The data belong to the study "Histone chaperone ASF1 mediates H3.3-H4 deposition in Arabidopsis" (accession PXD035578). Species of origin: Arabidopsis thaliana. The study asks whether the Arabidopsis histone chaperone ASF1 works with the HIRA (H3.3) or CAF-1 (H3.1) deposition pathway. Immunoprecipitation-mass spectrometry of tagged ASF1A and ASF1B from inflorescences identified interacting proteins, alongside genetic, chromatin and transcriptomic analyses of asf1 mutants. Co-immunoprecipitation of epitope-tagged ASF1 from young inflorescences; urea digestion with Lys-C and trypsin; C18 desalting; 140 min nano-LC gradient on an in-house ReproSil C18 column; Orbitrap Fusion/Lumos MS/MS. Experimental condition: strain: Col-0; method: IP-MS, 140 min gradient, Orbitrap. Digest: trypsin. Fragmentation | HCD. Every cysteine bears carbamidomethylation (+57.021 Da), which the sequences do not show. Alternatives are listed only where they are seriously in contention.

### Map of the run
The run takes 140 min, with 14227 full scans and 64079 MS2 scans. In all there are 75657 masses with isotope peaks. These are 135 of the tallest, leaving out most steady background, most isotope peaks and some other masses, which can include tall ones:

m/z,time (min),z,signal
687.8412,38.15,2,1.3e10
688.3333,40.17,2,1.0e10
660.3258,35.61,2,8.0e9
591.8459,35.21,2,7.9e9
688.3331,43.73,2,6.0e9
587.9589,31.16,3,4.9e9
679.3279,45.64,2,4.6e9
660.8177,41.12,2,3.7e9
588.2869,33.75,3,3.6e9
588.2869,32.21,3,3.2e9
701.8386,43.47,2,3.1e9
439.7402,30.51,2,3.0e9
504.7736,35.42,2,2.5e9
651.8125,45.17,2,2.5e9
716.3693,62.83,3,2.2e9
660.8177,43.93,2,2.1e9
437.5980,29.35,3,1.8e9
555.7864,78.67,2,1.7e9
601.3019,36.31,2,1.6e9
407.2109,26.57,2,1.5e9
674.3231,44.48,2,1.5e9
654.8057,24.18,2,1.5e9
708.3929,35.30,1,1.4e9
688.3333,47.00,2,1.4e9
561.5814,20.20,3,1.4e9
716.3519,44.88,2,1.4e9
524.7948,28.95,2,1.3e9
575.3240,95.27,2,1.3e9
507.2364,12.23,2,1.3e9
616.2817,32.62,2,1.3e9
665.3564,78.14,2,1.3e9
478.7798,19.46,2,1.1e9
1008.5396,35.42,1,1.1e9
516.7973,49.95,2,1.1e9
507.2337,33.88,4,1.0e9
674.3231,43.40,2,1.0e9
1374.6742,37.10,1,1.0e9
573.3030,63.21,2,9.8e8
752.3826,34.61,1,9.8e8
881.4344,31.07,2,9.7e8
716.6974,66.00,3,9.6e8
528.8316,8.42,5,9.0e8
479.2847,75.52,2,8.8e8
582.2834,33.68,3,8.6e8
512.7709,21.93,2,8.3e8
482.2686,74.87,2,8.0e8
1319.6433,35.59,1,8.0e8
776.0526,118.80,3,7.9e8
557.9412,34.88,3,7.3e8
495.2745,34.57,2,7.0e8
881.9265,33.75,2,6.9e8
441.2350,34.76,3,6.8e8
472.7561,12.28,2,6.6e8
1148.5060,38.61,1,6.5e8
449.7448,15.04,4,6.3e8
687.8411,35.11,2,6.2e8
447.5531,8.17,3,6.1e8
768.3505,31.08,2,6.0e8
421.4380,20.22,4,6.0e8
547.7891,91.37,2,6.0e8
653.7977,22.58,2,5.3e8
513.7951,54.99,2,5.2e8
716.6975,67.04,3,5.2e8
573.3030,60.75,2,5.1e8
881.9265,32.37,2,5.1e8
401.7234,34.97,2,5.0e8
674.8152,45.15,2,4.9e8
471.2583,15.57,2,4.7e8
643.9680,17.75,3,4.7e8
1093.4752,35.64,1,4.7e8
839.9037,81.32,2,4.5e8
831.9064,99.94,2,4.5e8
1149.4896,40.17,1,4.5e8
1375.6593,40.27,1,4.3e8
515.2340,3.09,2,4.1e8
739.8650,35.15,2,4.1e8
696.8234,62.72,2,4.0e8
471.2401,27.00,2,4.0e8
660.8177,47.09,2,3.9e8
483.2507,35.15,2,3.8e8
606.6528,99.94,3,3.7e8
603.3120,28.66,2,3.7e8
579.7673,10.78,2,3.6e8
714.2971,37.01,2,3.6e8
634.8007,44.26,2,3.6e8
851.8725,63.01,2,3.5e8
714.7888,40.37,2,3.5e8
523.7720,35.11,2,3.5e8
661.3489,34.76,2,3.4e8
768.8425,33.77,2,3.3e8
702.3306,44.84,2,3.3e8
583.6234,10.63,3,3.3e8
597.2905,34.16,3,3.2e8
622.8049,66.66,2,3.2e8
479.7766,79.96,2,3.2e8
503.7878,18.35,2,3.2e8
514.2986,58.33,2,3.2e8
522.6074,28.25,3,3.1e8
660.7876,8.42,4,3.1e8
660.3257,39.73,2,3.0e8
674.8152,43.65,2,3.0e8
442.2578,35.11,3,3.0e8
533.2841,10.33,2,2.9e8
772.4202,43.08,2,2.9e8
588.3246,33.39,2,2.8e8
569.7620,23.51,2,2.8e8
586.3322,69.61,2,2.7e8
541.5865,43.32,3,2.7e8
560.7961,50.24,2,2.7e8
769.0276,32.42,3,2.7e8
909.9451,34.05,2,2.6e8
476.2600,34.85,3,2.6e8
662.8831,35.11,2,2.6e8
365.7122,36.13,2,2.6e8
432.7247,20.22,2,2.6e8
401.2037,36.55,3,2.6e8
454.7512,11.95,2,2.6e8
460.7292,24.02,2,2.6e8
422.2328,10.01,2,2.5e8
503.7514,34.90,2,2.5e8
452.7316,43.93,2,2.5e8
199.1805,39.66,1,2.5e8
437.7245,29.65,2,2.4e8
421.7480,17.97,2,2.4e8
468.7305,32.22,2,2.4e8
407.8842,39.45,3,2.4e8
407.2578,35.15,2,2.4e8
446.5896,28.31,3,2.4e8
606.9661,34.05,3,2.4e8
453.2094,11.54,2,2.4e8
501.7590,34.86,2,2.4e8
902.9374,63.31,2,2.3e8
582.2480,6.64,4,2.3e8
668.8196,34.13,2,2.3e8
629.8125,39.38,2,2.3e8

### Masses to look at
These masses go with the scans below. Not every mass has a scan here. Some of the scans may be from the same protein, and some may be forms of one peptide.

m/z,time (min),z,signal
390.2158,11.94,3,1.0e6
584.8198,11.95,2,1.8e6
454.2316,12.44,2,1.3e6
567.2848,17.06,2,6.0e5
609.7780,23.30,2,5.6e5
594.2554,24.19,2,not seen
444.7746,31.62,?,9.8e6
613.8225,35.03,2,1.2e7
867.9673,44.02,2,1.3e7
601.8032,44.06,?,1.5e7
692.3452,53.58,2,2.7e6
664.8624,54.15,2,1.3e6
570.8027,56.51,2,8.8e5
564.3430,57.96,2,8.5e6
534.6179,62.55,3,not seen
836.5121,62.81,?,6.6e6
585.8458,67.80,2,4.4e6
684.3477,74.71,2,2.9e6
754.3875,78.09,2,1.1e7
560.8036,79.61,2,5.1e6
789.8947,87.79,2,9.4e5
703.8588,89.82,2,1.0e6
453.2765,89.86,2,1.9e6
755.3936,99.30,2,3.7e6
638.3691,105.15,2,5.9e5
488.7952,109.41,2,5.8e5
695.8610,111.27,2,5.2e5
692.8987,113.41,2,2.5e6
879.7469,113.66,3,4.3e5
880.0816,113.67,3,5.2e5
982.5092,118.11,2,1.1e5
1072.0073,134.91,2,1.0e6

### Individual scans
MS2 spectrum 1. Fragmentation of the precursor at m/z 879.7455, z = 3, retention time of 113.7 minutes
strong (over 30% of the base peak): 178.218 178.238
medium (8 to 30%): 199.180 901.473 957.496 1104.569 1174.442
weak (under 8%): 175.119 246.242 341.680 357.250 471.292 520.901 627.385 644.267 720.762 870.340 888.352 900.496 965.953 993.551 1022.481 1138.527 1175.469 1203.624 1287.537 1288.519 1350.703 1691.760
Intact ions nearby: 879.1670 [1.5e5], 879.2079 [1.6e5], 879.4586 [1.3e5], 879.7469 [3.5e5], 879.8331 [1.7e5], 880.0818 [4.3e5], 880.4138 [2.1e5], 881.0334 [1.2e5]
Identified fragments: 357.250 [y3], 471.292 [y4], 627.385 [y6], 644.267 [b12 2+], 870.340 [b8-H2O], 888.352 [b8], 957.496 [y10], 1104.569 [y11], 1174.442 [b11], 1287.537 [b12], 1350.703 [y13]
Rank 1: DSHSCTTVGDNLFVFGGTDGVNPLK
Chance of being right: 0.90

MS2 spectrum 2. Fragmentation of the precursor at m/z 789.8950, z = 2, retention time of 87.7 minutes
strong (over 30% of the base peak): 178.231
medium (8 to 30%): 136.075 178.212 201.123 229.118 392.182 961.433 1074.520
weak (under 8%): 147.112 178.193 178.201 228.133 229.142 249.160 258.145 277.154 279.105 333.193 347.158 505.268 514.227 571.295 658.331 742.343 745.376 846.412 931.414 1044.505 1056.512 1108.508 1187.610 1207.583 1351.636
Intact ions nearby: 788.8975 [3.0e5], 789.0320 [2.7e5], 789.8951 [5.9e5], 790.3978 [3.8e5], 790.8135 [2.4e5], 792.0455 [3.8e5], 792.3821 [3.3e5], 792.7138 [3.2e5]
Identified fragments: 136.075 [Imm-Y], 147.112 [y1], 201.123 [a2], 229.118 [b2], 249.160 [internal LY-CO], 277.154 [internal LY], 333.193 [y2], 392.182 [b3], 505.268 [b4], 571.295 [y4], 658.331 [y5], 745.376 [y6], 846.412 [y7], 961.433 [y8], 1056.512 [y9-H2O], 1074.520 [y9], 1187.610 [y10]
Rank 1: DLYILDTSSHTWK
Chance of being right: 0.99

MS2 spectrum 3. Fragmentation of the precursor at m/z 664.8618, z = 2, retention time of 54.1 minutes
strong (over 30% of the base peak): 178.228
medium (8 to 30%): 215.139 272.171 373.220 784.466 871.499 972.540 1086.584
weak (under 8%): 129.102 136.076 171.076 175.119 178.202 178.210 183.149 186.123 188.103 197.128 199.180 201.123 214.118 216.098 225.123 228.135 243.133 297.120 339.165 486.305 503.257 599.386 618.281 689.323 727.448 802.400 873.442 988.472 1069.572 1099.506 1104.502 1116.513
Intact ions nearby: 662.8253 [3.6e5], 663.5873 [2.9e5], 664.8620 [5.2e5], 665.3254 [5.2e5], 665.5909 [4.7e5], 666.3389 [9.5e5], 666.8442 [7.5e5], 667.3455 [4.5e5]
Identified fragments: 175.119 [y1], 215.139 [a2], 225.123 [b2-H2O], 243.133 [b2], 272.171 [y2], 339.165 [b3-H2O], 373.220 [y3], 486.305 [y4], 599.386 [y5], 727.448 [y6], 784.466 [y7], 871.499 [y8], 972.540 [y9], 1069.572 [y10-NH3], 1086.584 [y10]
Rank 1: ELNTSGQLLTPR
Chance of being right: 0.99

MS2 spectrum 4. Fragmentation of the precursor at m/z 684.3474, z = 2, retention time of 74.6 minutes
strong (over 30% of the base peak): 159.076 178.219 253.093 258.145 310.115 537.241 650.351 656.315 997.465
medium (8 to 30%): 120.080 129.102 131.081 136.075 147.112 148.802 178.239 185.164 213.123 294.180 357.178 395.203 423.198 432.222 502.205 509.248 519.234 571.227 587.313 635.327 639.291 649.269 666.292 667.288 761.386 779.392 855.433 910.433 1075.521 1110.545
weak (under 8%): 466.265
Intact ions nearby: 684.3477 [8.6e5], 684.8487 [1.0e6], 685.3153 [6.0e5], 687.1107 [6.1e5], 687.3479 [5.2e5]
Identified fragments: 120.080 [Imm-F], 129.102 [y1-H2O], 131.081 [a2], 147.112 [y1], 159.076 [b2], 258.145 [b3], 294.180 [y2], 357.178 [internal PSTA], 466.265 [y4], 650.351 [y6], 761.386 [y7-H2O], 779.392 [y7], 910.433 [y8], 997.465 [y9], 1110.545 [y10]
Rank 1: SAVLSMEPSTAFK
Chance of being right: 0.99

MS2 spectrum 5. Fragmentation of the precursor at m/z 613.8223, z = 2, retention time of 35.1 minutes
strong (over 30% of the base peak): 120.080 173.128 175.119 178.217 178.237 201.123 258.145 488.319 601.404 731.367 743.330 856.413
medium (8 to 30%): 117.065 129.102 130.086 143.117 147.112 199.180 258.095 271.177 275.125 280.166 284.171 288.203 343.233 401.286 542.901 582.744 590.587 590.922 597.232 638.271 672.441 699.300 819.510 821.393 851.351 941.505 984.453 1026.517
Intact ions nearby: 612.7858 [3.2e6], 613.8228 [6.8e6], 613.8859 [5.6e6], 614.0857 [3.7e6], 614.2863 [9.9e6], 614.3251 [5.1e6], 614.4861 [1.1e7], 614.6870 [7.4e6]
Identified fragments: 129.102 [y1-H2O], 130.086 [y1-NH3], 147.112 [y1], 173.128 [a2], 201.123 [b2], 258.145 [b3], 284.171 [y2], 743.330 [y7], 856.413 [y8], 1026.517 [y10]
Rank 1: SLGILGGTDEHK
Chance of being right: 0.99

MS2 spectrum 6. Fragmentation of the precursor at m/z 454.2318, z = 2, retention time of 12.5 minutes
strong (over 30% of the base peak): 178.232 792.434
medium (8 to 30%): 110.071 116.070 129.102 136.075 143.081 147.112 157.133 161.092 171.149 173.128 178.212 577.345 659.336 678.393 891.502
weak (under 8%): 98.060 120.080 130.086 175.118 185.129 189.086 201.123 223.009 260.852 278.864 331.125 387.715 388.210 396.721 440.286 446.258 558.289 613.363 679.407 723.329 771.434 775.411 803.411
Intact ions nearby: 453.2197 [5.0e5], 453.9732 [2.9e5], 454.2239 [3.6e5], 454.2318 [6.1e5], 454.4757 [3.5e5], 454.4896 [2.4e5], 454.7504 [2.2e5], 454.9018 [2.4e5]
Identified fragments: 129.102 [y1-H2O], 130.086 [y1-NH3], 147.112 [y1], 157.133 [a2], 185.129 [b2], 558.289 [y5-CH4SO], 659.336 [y6-CH4SO], 723.329 [y6]
Rank 1: ALTNDM(+15.99)VK
Chance of being right: 0.90

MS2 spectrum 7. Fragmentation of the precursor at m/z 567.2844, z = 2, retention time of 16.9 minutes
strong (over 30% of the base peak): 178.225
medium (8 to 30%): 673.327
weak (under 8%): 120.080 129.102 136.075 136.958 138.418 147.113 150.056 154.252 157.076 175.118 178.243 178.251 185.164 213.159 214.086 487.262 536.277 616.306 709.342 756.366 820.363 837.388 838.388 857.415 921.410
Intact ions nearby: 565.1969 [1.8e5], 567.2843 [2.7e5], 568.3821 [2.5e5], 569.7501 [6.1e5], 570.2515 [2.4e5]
Identified fragments: 175.118 [y1], 185.164 [a2], 213.159 [b2], 487.262 [y5], 616.306 [y6], 673.327 [y7], 756.366 [y8-CH4SO], 820.363 [y8], 857.415 [y9-CH4SO], 921.410 [y9]
Rank 1: VLTM(+15.99)GEGPSAR
Chance of being right: 0.99

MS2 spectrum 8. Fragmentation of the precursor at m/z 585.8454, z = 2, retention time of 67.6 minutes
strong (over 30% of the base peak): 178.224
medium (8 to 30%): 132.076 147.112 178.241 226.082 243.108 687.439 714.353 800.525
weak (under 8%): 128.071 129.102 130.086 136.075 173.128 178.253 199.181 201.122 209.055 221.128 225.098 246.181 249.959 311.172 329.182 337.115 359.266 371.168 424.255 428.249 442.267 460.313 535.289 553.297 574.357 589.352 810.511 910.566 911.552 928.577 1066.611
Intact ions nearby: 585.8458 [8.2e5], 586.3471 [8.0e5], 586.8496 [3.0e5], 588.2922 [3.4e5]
Identified fragments: 129.102 [y1-H2O], 130.086 [y1-NH3], 147.112 [y1], 225.098 [b2-H2O], 226.082 [b2-NH3], 243.108 [b2], 246.181 [y2], 311.172 [internal LNT-H2O], 329.182 [internal LNT], 359.266 [y3], 371.168 [b3], 428.249 [internal NTLV], 442.267 [internal LLNT], 460.313 [y4], 574.357 [y5], 687.439 [y6], 800.525 [y7], 910.566 [y8-H2O], 911.552 [y8-NH3], 928.577 [y8]
Rank 1: NQQLLNTLVK
Chance of being right: 0.99

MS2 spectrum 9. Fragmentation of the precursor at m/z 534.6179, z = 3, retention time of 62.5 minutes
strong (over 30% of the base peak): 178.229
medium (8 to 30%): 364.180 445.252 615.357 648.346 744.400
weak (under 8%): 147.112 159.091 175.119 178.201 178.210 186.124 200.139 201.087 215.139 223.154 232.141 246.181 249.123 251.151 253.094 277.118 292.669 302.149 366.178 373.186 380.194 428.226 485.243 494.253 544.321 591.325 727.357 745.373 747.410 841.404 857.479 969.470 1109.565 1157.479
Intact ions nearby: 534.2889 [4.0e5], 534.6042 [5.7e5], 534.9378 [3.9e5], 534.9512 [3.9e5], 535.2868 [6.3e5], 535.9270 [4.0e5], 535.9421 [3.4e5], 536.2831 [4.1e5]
Identified fragments: 175.119 [y1], 215.139 [a2], 232.141 [y2], 364.180 [b6-H2O 2+], 366.178 [internal LHD], 373.186 [b6 2+], 380.194 [b3], 428.226 [y4-NH3], 445.252 [y4], 485.243 [b8-H2O 2+], 494.253 [b8 2+], 544.321 [y5], 615.357 [y6], 727.357 [b6-H2O], 744.400 [y7], 857.479 [y8], 1109.565 [y10]
Rank 1: EIHLHDLEAVNVGR
Chance of being right: 0.99

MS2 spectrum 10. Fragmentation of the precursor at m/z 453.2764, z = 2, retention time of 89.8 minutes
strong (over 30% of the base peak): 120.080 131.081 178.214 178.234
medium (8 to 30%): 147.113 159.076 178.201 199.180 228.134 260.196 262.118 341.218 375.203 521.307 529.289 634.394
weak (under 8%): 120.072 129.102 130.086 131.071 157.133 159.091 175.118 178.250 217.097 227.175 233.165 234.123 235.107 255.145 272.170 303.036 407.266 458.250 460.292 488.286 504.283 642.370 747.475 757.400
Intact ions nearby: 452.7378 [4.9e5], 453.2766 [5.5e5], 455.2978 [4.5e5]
Identified fragments: 120.080 [Imm-F], 129.102 [y1-H2O], 130.086 [y1-NH3], 131.081 [a2], 147.113 [y1], 159.076 [b2], 260.196 [y2], 375.203 [internal LFN], 488.286 [internal LLFN], 504.283 [y4-NH3], 521.307 [y4], 634.394 [y5], 747.475 [y6]
Rank 1: SALLFNLK
Chance of being right: 0.90

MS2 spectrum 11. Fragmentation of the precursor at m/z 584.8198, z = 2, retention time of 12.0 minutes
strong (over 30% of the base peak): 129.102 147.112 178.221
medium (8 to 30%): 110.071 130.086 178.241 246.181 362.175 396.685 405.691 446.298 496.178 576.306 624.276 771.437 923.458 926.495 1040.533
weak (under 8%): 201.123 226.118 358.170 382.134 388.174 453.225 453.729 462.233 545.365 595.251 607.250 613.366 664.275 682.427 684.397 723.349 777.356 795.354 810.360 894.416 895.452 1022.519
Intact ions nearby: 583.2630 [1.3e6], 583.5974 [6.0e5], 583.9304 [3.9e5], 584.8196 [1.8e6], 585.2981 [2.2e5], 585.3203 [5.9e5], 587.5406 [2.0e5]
Identified fragments: 110.071 [Imm-H], 129.102 [y1-H2O], 130.086 [y1-NH3], 147.112 [y1], 201.123 [internal SL], 226.118 [b2-NH3], 246.181 [y2], 358.170 [b3], 362.175 [b6 2+], 382.134 [internal DEH], 396.685 [b7-H2O 2+], 405.691 [b7 2+], 446.298 [y4], 453.225 [b8-H2O 2+], 453.729 [b8-H2O 2+ isotope], 462.233 [b8 2+], 496.178 [internal NDEH], 545.365 [y5], 576.306 [prec-NH3 2+], 607.250 [b5-NH3], 624.276 [b5], 682.427 [y6], 723.349 [b6], 923.458 [b8], 926.495 [y8], 1022.519 [b9], 1040.533 [y9]
Rank 1: KNDEHVSLVK
Chance of being right: 0.99

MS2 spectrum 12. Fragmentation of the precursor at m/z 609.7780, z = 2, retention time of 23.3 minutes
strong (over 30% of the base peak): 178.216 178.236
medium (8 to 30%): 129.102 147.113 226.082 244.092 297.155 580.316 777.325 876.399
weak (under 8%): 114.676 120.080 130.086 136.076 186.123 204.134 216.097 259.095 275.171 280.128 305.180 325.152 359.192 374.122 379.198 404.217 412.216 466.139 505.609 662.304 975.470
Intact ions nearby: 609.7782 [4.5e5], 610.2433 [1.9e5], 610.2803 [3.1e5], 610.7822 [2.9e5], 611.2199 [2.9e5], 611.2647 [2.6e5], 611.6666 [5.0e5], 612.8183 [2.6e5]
Identified fragments: 129.102 [y1-H2O], 130.086 [y1-NH3], 147.113 [y1], 186.123 [y2-H2O], 204.134 [y2], 216.097 [a2], 226.082 [b2-H2O], 244.092 [b2], 275.171 [y3], 325.152 [b3-H2O], 374.122 [internal DEE], 404.217 [y4], 662.304 [y6], 777.325 [y7], 876.399 [y8], 975.470 [y9]
Rank 1: ENVVDEEEAGK
Chance of being right: 0.99

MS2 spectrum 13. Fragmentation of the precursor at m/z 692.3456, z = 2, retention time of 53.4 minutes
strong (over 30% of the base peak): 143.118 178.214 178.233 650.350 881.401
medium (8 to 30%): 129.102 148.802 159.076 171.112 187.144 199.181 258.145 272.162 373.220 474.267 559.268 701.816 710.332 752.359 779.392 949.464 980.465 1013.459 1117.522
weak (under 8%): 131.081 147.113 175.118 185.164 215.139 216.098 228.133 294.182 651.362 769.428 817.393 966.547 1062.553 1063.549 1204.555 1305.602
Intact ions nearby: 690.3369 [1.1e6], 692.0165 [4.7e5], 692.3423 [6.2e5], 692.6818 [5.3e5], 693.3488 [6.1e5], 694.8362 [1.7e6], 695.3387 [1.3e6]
Compared with scan 4, the neutral mass is about 16.00 Da heavier. The peaks in common include scan 4's b2, b3, y1, y2, y6 and y7. Shifted by that mass: scan 4's y9 to 1013.459.
Identified fragments: 129.102 [y1-H2O], 131.081 [a2], 147.113 [y1], 159.076 [b2], 258.145 [b3], 294.182 [y2], 650.350 [y6], 779.392 [y7], 949.464 [y9-CH4SO], 1013.459 [y9]
Rank 1: SAVLSM(+15.99)EPSTAFK
Chance of being right: 0.99

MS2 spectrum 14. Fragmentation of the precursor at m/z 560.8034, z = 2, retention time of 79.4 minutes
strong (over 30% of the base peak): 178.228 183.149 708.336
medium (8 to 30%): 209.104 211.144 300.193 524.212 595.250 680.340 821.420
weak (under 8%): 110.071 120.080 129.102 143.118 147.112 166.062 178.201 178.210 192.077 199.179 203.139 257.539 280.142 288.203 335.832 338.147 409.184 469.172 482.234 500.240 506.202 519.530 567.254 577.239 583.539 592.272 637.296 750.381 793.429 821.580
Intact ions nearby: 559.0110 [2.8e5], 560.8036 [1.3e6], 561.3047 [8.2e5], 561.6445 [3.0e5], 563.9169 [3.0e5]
Identified fragments: 110.071 [Imm-H], 183.149 [internal LP-CO], 203.139 [y2], 209.104 [b2], 211.144 [internal LP], 280.142 [b3], 300.193 [y3], 338.147 [internal HAE], 409.184 [b4], 506.202 [b5-H2O], 524.212 [b5], 567.254 [a6], 577.239 [b6-H2O], 595.250 [b6], 680.340 [a7], 708.336 [b7], 821.420 [b8]
Rank 1: AHAEDALLPIA
Chance of being right: 0.99

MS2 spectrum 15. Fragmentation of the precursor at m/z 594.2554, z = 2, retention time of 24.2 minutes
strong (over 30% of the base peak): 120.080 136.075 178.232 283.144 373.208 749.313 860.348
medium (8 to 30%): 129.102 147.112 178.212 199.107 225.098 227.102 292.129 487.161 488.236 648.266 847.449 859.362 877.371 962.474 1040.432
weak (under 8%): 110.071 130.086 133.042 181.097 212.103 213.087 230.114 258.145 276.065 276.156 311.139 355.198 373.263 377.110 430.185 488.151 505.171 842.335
Identified fragments: 120.080 [Imm-F], 129.102 [y1-H2O], 130.086 [y1-NH3], 133.042 [Imm-C(cam)], 136.075 [Imm-Y], 147.112 [y1], 199.107 [internal PE-CO], 212.103 [internal QT-H2O], 213.087 [internal DP], 227.102 [internal PE], 230.114 [internal QT], 258.145 [y2-H2O], 276.065 [internal CD], 276.156 [y2], 283.144 [a2], 292.129 [internal YQ], 311.139 [b2], 355.198 [y3-H2O], 373.208 [y3], 377.110 [internal TCD], 430.185 [y7-H2O 2+], 488.236 [y4], 505.171 [internal QTCD], 648.266 [y5], 749.313 [y6], 859.362 [y7-H2O], 860.348 [y7-NH3], 877.371 [y7], 1040.432 [y8]
Rank 1: FYQTCDPEK
Chance of being right: 0.99

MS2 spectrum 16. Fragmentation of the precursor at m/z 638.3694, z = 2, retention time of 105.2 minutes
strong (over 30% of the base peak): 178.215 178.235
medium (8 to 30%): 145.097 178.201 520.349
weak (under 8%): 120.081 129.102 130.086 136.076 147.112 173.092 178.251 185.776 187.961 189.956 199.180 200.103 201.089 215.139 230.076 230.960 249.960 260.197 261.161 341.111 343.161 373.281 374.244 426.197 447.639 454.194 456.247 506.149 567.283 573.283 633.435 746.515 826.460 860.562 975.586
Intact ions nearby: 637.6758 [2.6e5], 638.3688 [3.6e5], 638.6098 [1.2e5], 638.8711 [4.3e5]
Identified fragments: 120.081 [Imm-F], 129.102 [y1-H2O], 130.086 [y1-NH3], 145.097 [a2], 147.112 [y1], 173.092 [b2], 260.197 [y2], 373.281 [y3], 520.349 [y4], 633.435 [y5], 746.515 [y6], 860.562 [y7], 975.586 [y8]
Rank 1: TAQDNLIFLIK
Chance of being right: 0.99

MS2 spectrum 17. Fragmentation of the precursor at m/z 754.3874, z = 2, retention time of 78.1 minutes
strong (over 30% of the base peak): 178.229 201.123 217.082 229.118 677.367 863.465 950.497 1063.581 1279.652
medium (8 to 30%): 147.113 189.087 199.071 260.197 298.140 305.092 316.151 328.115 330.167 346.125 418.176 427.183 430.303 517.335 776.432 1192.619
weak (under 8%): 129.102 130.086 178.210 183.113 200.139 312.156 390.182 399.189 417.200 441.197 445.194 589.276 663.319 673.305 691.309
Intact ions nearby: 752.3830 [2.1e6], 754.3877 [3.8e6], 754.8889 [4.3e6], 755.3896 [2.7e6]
Identified fragments: 129.102 [y1-H2O], 130.086 [y1-NH3], 147.113 [y1], 189.087 [internal ES-CO], 199.071 [internal ES-H2O], 201.123 [a2], 217.082 [internal ES], 229.118 [b2], 260.197 [y2], 298.140 [b3-H2O], 305.092 [internal CSG], 312.156 [internal SEL-H2O], 316.151 [b3], 328.115 [internal ESE-H2O], 330.167 [internal SEL], 346.125 [internal ESE], 417.200 [a4], 418.176 [internal CSGI], 427.183 [b4-H2O], 430.303 [y4], 445.194 [b4], 517.335 [y5], 677.367 [y6], 776.432 [y7], 863.465 [y8], 950.497 [y9], 1063.581 [y10], 1192.619 [y11], 1279.652 [y12]
Rank 1: VESELSSVCSGILK
Chance of being right: 0.99

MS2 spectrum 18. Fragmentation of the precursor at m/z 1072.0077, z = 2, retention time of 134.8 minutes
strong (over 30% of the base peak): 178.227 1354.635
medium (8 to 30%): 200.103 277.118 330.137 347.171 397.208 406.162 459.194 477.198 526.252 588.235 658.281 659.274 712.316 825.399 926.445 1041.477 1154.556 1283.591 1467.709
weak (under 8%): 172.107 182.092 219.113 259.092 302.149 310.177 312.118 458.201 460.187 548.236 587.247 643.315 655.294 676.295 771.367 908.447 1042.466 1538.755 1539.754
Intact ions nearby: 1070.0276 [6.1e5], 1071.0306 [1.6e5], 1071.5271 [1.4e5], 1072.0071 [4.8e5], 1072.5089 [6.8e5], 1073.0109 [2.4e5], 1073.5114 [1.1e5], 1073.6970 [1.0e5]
Identified fragments: 172.107 [a2], 182.092 [b2-H2O], 200.103 [b2], 219.113 [internal AF], 259.092 [internal EE], 277.118 [internal FE], 310.177 [y2], 347.171 [b3], 397.208 [y3], 406.162 [internal FEE], 458.201 [b4-H2O], 477.198 [internal AFEE], 526.252 [y4], 587.247 [b5-H2O], 588.235 [b5-NH3], 655.294 [y5], 658.281 [b6-H2O], 659.274 [b6-NH3], 676.295 [b6], 712.316 [y6], 771.367 [b7-H2O], 825.399 [y7], 926.445 [y8], 1041.477 [y9], 1154.556 [y10], 1283.591 [y11], 1354.635 [y12], 1467.709 [y13], 1538.755 [y14], 1539.754 [y14 isotope]
Rank 1: QAFEEAIAELDTLGEESYK
Chance of being right: 0.99

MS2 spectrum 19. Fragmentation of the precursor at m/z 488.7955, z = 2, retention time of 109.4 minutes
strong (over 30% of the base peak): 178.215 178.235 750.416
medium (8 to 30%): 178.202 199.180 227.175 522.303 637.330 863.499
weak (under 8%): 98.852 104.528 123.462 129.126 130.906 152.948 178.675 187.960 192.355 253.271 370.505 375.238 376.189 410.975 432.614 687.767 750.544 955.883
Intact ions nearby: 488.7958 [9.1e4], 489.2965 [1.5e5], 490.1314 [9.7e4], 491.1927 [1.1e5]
Identified fragments: 199.180 [a2], 227.175 [b2], 375.238 [y3], 376.189 [internal LDF], 522.303 [y4], 637.330 [y5], 750.416 [y6], 863.499 [y7]
Rank 1: ILLDFLSR
Chance of being right: 0.99

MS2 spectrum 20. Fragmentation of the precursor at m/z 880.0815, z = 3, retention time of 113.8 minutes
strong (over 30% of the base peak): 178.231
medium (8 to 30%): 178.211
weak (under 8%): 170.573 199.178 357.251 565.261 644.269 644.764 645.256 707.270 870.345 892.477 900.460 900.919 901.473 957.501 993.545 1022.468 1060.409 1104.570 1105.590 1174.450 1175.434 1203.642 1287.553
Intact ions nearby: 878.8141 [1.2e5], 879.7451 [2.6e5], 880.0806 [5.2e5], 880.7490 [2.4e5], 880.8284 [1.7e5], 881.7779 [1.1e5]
Identified fragments: 357.251 [y3], 644.269 [b12 2+], 870.345 [b8-H2O], 957.501 [y10], 1060.409 [b10], 1104.570 [y11], 1174.450 [b11], 1203.642 [y12]
Rank 1: DSHSCTTVGDNLFVFGGTDGVNPLK as its M+1 isotope
Chance of being right: 0.90

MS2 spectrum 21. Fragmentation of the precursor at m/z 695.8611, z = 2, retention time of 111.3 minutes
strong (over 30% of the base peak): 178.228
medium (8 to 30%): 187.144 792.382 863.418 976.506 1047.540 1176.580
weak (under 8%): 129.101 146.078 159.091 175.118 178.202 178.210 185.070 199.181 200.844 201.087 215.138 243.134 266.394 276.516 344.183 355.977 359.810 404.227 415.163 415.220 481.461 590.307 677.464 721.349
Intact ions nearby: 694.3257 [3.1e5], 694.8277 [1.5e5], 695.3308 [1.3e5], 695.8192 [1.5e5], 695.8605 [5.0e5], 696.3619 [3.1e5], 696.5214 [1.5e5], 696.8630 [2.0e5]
Identified fragments: 159.091 [Imm-W], 175.118 [y1], 187.144 [a2], 201.087 [internal EA], 215.138 [b2], 243.134 [internal LE], 344.183 [b3], 404.227 [y3], 415.220 [b4], 590.307 [y4], 721.349 [y5], 792.382 [y6], 863.418 [y7], 976.506 [y8], 1047.540 [y9], 1176.580 [y10]
Rank 1: TLEALAAMWQTR
Chance of being right: 0.99

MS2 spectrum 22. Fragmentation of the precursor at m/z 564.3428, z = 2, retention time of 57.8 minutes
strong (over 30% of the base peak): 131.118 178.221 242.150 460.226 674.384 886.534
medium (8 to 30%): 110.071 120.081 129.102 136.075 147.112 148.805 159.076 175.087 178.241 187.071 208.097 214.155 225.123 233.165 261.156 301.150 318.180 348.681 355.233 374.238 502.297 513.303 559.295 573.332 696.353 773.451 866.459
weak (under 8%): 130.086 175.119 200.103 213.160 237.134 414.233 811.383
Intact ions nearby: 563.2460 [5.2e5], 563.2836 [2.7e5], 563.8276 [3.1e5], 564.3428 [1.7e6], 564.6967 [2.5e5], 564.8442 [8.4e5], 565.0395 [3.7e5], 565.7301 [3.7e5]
Identified fragments: 129.102 [y1-H2O], 130.086 [y1-NH3], 147.112 [y1], 214.155 [a2], 225.123 [b2-NH3], 242.150 [b2], 261.156 [y2], 301.150 [internal TAQ], 355.233 [b3], 374.238 [y3], 414.233 [internal TAQI], 502.297 [y4], 573.332 [y5], 674.384 [y6], 773.451 [y7], 886.534 [y8]
Rank 1: LQLVTAQINK
Chance of being right: 0.99

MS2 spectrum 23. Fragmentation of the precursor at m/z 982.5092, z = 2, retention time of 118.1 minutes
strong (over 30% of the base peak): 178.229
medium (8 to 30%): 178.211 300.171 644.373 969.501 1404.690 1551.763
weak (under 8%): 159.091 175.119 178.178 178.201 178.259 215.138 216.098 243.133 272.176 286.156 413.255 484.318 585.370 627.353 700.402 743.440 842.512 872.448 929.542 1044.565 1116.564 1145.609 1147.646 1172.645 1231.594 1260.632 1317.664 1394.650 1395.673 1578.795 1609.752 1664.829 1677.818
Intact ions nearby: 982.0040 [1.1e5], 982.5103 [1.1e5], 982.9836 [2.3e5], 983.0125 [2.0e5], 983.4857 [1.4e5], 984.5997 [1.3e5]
Identified fragments: 159.091 [Imm-W], 175.119 [y1], 272.176 [a2], 300.171 [b2], 413.255 [b3], 627.353 [y6-NH3], 644.373 [y6], 743.440 [y7], 842.512 [y8], 929.542 [y9], 1044.565 [y10], 1145.609 [y11], 1260.632 [y12], 1317.664 [y13], 1404.690 [y14], 1551.763 [y15], 1664.829 [y16]
Rank 1: IWIFSGDTDSVVPVTATR
Chance of being right: 0.99

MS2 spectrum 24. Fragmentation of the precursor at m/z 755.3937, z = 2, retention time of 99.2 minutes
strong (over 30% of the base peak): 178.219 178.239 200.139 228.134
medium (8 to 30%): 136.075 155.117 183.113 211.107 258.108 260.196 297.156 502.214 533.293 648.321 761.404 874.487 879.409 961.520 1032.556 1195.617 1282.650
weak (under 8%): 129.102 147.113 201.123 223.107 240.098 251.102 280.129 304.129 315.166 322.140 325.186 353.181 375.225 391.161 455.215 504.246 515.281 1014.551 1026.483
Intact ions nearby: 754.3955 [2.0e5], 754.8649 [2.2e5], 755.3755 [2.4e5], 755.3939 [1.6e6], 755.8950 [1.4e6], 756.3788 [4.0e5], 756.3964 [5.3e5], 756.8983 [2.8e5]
Identified fragments: 129.102 [y1-H2O], 136.075 [Imm-Y], 147.113 [y1], 183.113 [internal LS-H2O], 200.139 [a2], 201.123 [internal LS], 211.107 [b2-NH3], 223.107 [internal SY-CO], 228.134 [b2], 251.102 [internal SY], 260.196 [y2], 297.156 [b3-H2O], 304.129 [internal SYA-H2O], 315.166 [b3], 322.140 [internal SYA], 375.225 [y3], 515.281 [y5-H2O], 533.293 [y5], 648.321 [y6], 761.404 [y7], 874.487 [y8], 961.520 [y9], 1014.551 [y10-H2O], 1032.556 [y10], 1195.617 [y11], 1282.650 [y12]
Rank 1: NLSYASIIDGTDLK
Chance of being right: 0.99

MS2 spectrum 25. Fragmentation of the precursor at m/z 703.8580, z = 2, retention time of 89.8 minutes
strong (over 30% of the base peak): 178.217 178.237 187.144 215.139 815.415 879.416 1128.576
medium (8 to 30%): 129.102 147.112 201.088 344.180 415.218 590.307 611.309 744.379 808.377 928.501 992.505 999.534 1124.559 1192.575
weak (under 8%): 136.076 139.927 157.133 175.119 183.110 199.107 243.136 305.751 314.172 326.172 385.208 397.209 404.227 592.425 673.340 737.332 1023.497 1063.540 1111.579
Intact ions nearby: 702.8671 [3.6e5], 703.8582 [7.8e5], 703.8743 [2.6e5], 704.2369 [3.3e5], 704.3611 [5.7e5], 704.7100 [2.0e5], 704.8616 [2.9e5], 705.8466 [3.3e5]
Compared with scan 21, this peptide measures about 15.99 Da heavier. Recurring here: scan 21's b2, b3, b4, y1, y3 and y4. Shifted by that mass: that scan's y5 to 737.332, y6 to 808.377, y7 to 879.416, y8 to 992.505, y9 to 1063.540.
Identified fragments: 175.119 [y1], 187.144 [a2], 215.139 [b2], 314.172 [internal LEA], 326.172 [b3-H2O], 344.180 [b3], 385.208 [internal EALA], 397.209 [b4-H2O], 404.227 [y3], 415.218 [b4], 590.307 [y4], 673.340 [y5-CH4SO], 737.332 [y5], 744.379 [y6-CH4SO], 808.377 [y6], 815.415 [y7-CH4SO], 879.416 [y7], 928.501 [y8-CH4SO], 992.505 [y8], 999.534 [y9-CH4SO], 1063.540 [y9], 1128.576 [y10-CH4SO], 1192.575 [y10]
Rank 1: TLEALAAM(+15.99)WQTR
Chance of being right: 0.99

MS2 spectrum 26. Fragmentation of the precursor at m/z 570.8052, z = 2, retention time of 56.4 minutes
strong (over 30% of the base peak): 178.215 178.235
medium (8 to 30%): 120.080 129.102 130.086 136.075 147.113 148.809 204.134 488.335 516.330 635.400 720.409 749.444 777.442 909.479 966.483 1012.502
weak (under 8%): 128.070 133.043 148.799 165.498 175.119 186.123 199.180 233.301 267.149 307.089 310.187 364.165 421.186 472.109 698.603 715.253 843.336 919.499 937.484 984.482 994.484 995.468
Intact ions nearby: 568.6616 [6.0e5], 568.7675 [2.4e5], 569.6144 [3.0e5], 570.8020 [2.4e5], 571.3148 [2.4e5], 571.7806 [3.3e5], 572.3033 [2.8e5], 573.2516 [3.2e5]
Identified fragments: 120.080 [Imm-F], 129.102 [y1-H2O], 130.086 [y1-NH3], 133.043 [Imm-C(cam)], 147.113 [y1], 186.123 [y2-H2O], 204.134 [y2], 364.165 [y3], 421.186 [y4], 488.335 [a4], 516.330 [b4], 720.409 [b6], 749.444 [a7], 777.442 [b7], 994.484 [b9]
Rank 1: RLFVFGGCGK
Chance of being right: 0.90

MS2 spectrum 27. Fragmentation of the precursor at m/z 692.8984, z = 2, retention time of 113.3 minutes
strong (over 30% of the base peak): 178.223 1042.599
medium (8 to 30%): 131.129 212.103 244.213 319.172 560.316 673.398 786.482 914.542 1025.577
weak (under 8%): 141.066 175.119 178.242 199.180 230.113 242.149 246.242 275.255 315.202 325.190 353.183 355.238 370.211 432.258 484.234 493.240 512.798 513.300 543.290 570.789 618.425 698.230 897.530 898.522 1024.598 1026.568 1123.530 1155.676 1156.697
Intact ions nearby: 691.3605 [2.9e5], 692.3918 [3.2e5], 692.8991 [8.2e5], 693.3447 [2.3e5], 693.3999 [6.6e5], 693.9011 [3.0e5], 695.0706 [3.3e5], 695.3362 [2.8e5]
Identified fragments: 141.066 [b2-H2O], 175.119 [y1], 212.103 [b3-H2O], 230.113 [b3], 242.149 [internal LQ], 319.172 [y3], 325.190 [b4-H2O], 370.211 [internal LQQ], 432.258 [y4], 512.798 [y9-H2O 2+], 513.300 [y9-H2O 2+ isotope], 543.290 [y5-NH3], 560.316 [y5], 673.398 [y6], 786.482 [y7], 914.542 [y8], 1024.598 [y9-H2O], 1025.577 [y9-NH3], 1042.599 [y9], 1155.676 [y10]
Rank 1: GTALQQLLQLSGR
Chance of being right: 0.99

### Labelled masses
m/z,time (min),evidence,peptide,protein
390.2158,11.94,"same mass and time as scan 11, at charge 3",KNDEHVSLVK,GRF6
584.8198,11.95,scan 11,KNDEHVSLVK,GRF6
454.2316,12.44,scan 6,ALTNDM(+15.99)VK,AL6
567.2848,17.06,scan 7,VLTM(+15.99)GEGPSAR,F25I16.5 protein (Q9FZ82)
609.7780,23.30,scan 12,ENVVDEEEAGK,ROS3
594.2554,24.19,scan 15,FYQTCDPEK,AL6
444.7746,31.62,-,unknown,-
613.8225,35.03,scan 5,SLGILGGTDEHK,Small-subunit processome Utp12 domain-containing protein (A0A654G0A7)
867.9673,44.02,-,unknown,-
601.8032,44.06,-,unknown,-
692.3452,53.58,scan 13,SAVLSM(+15.99)EPSTAFK,Small-subunit processome Utp12 domain-containing protein (A0A654G0A7)
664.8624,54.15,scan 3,ELNTSGQLLTPR,F25I16.5 protein (Q9FZ82)
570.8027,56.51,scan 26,RLFVFGGCGK,F25I16.5 protein (Q9FZ82)
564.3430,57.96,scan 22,LQLVTAQINK,Small-subunit processome Utp12 domain-containing protein (A0A654G0A7)
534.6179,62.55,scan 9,EIHLHDLEAVNVGR,ROS3
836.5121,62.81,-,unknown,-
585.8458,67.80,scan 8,NQQLLNTLVK,Small-subunit processome Utp12 domain-containing protein (A0A654G0A7)
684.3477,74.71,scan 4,SAVLSMEPSTAFK,Small-subunit processome Utp12 domain-containing protein (A0A654G0A7)
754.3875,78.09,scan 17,VESELSSVCSGILK,GRF6
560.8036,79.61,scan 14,AHAEDALLPIA,Small-subunit processome Utp12 domain-containing protein (A0A654G0A7)
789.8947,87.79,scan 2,DLYILDTSSHTWK,F25I16.5 protein (Q9FZ82)
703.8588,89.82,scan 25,TLEALAAM(+15.99)WQTR,Small-subunit processome Utp12 domain-containing protein (A0A654G0A7)
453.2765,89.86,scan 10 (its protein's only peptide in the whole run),SALLFNLK,F-actin-capping protein subunit alpha (A0A7G2EIL9) (rests on one peptide)
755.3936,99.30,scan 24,NLSYASIIDGTDLK,Small-subunit processome Utp12 domain-containing protein (A0A654G0A7)
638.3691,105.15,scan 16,TAQDNLIFLIK,SCPL24
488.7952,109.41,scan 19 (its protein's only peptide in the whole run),ILLDFLSR,FHY3 (rests on one peptide)
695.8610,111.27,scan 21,TLEALAAMWQTR,Small-subunit processome Utp12 domain-containing protein (A0A654G0A7)
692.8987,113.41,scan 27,GTALQQLLQLSGR,Small-subunit processome Utp12 domain-containing protein (A0A654G0A7)
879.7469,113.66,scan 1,DSHSCTTVGDNLFVFGGTDGVNPLK,F25I16.5 protein (Q9FZ82)
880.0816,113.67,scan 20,DSHSCTTVGDNLFVFGGTDGVNPLK as its M+1 isotope,F25I16.5 protein (Q9FZ82)
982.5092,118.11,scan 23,IWIFSGDTDSVVPVTATR,SCPL24
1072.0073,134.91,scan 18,QAFEEAIAELDTLGEESYK,GRF6 (or a close relative)

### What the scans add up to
- Scans 1, 2, 3, 7, 20 and 26: 5 peptides of F25I16.5 protein (At1g18610, Q9FZ82). These scans cover residues 79-116, 139-148, 224-235 and 276-286 of its 556 residues.
- Scans 4, 5, 8, 13, 14, 21, 22, 24, 25 and 27: 8 peptides of Small-subunit processome Utp12 domain-containing protein (AN1_LOCUS21918, A0A654G0A7). These scans cover residues 384-394, 436-461, 471-495, 524-533 and 539-561 of its 615 residues.
- Scans 6 and 15: 2 peptides of PHD finger protein ALFIN-LIKE 6 (AL6, Q8S8M9). These scans cover residues 29-45 of its 256 residues.
- Scans 9 and 12: 2 peptides of Protein REPRESSOR OF SILENCING 3 (ROS3, Q9FGT1). These scans cover residues 172-185 and 576-586 of its 748 residues.
- Scans 11, 17 and 18: 3 peptides of 14-3-3-like protein G-BOX factor 14 lambda (GRF6, P48349). These scans cover residues 80-89, 95-108 and 203-221 of its 248 residues. 1 of the peptides could also come from a close relative.
- Scans 16 and 23: 2 peptides of Serine carboxypeptidase 24 (SCPL24, Q9M099). These scans cover residues 152-162 and 378-395 of its 465 residues.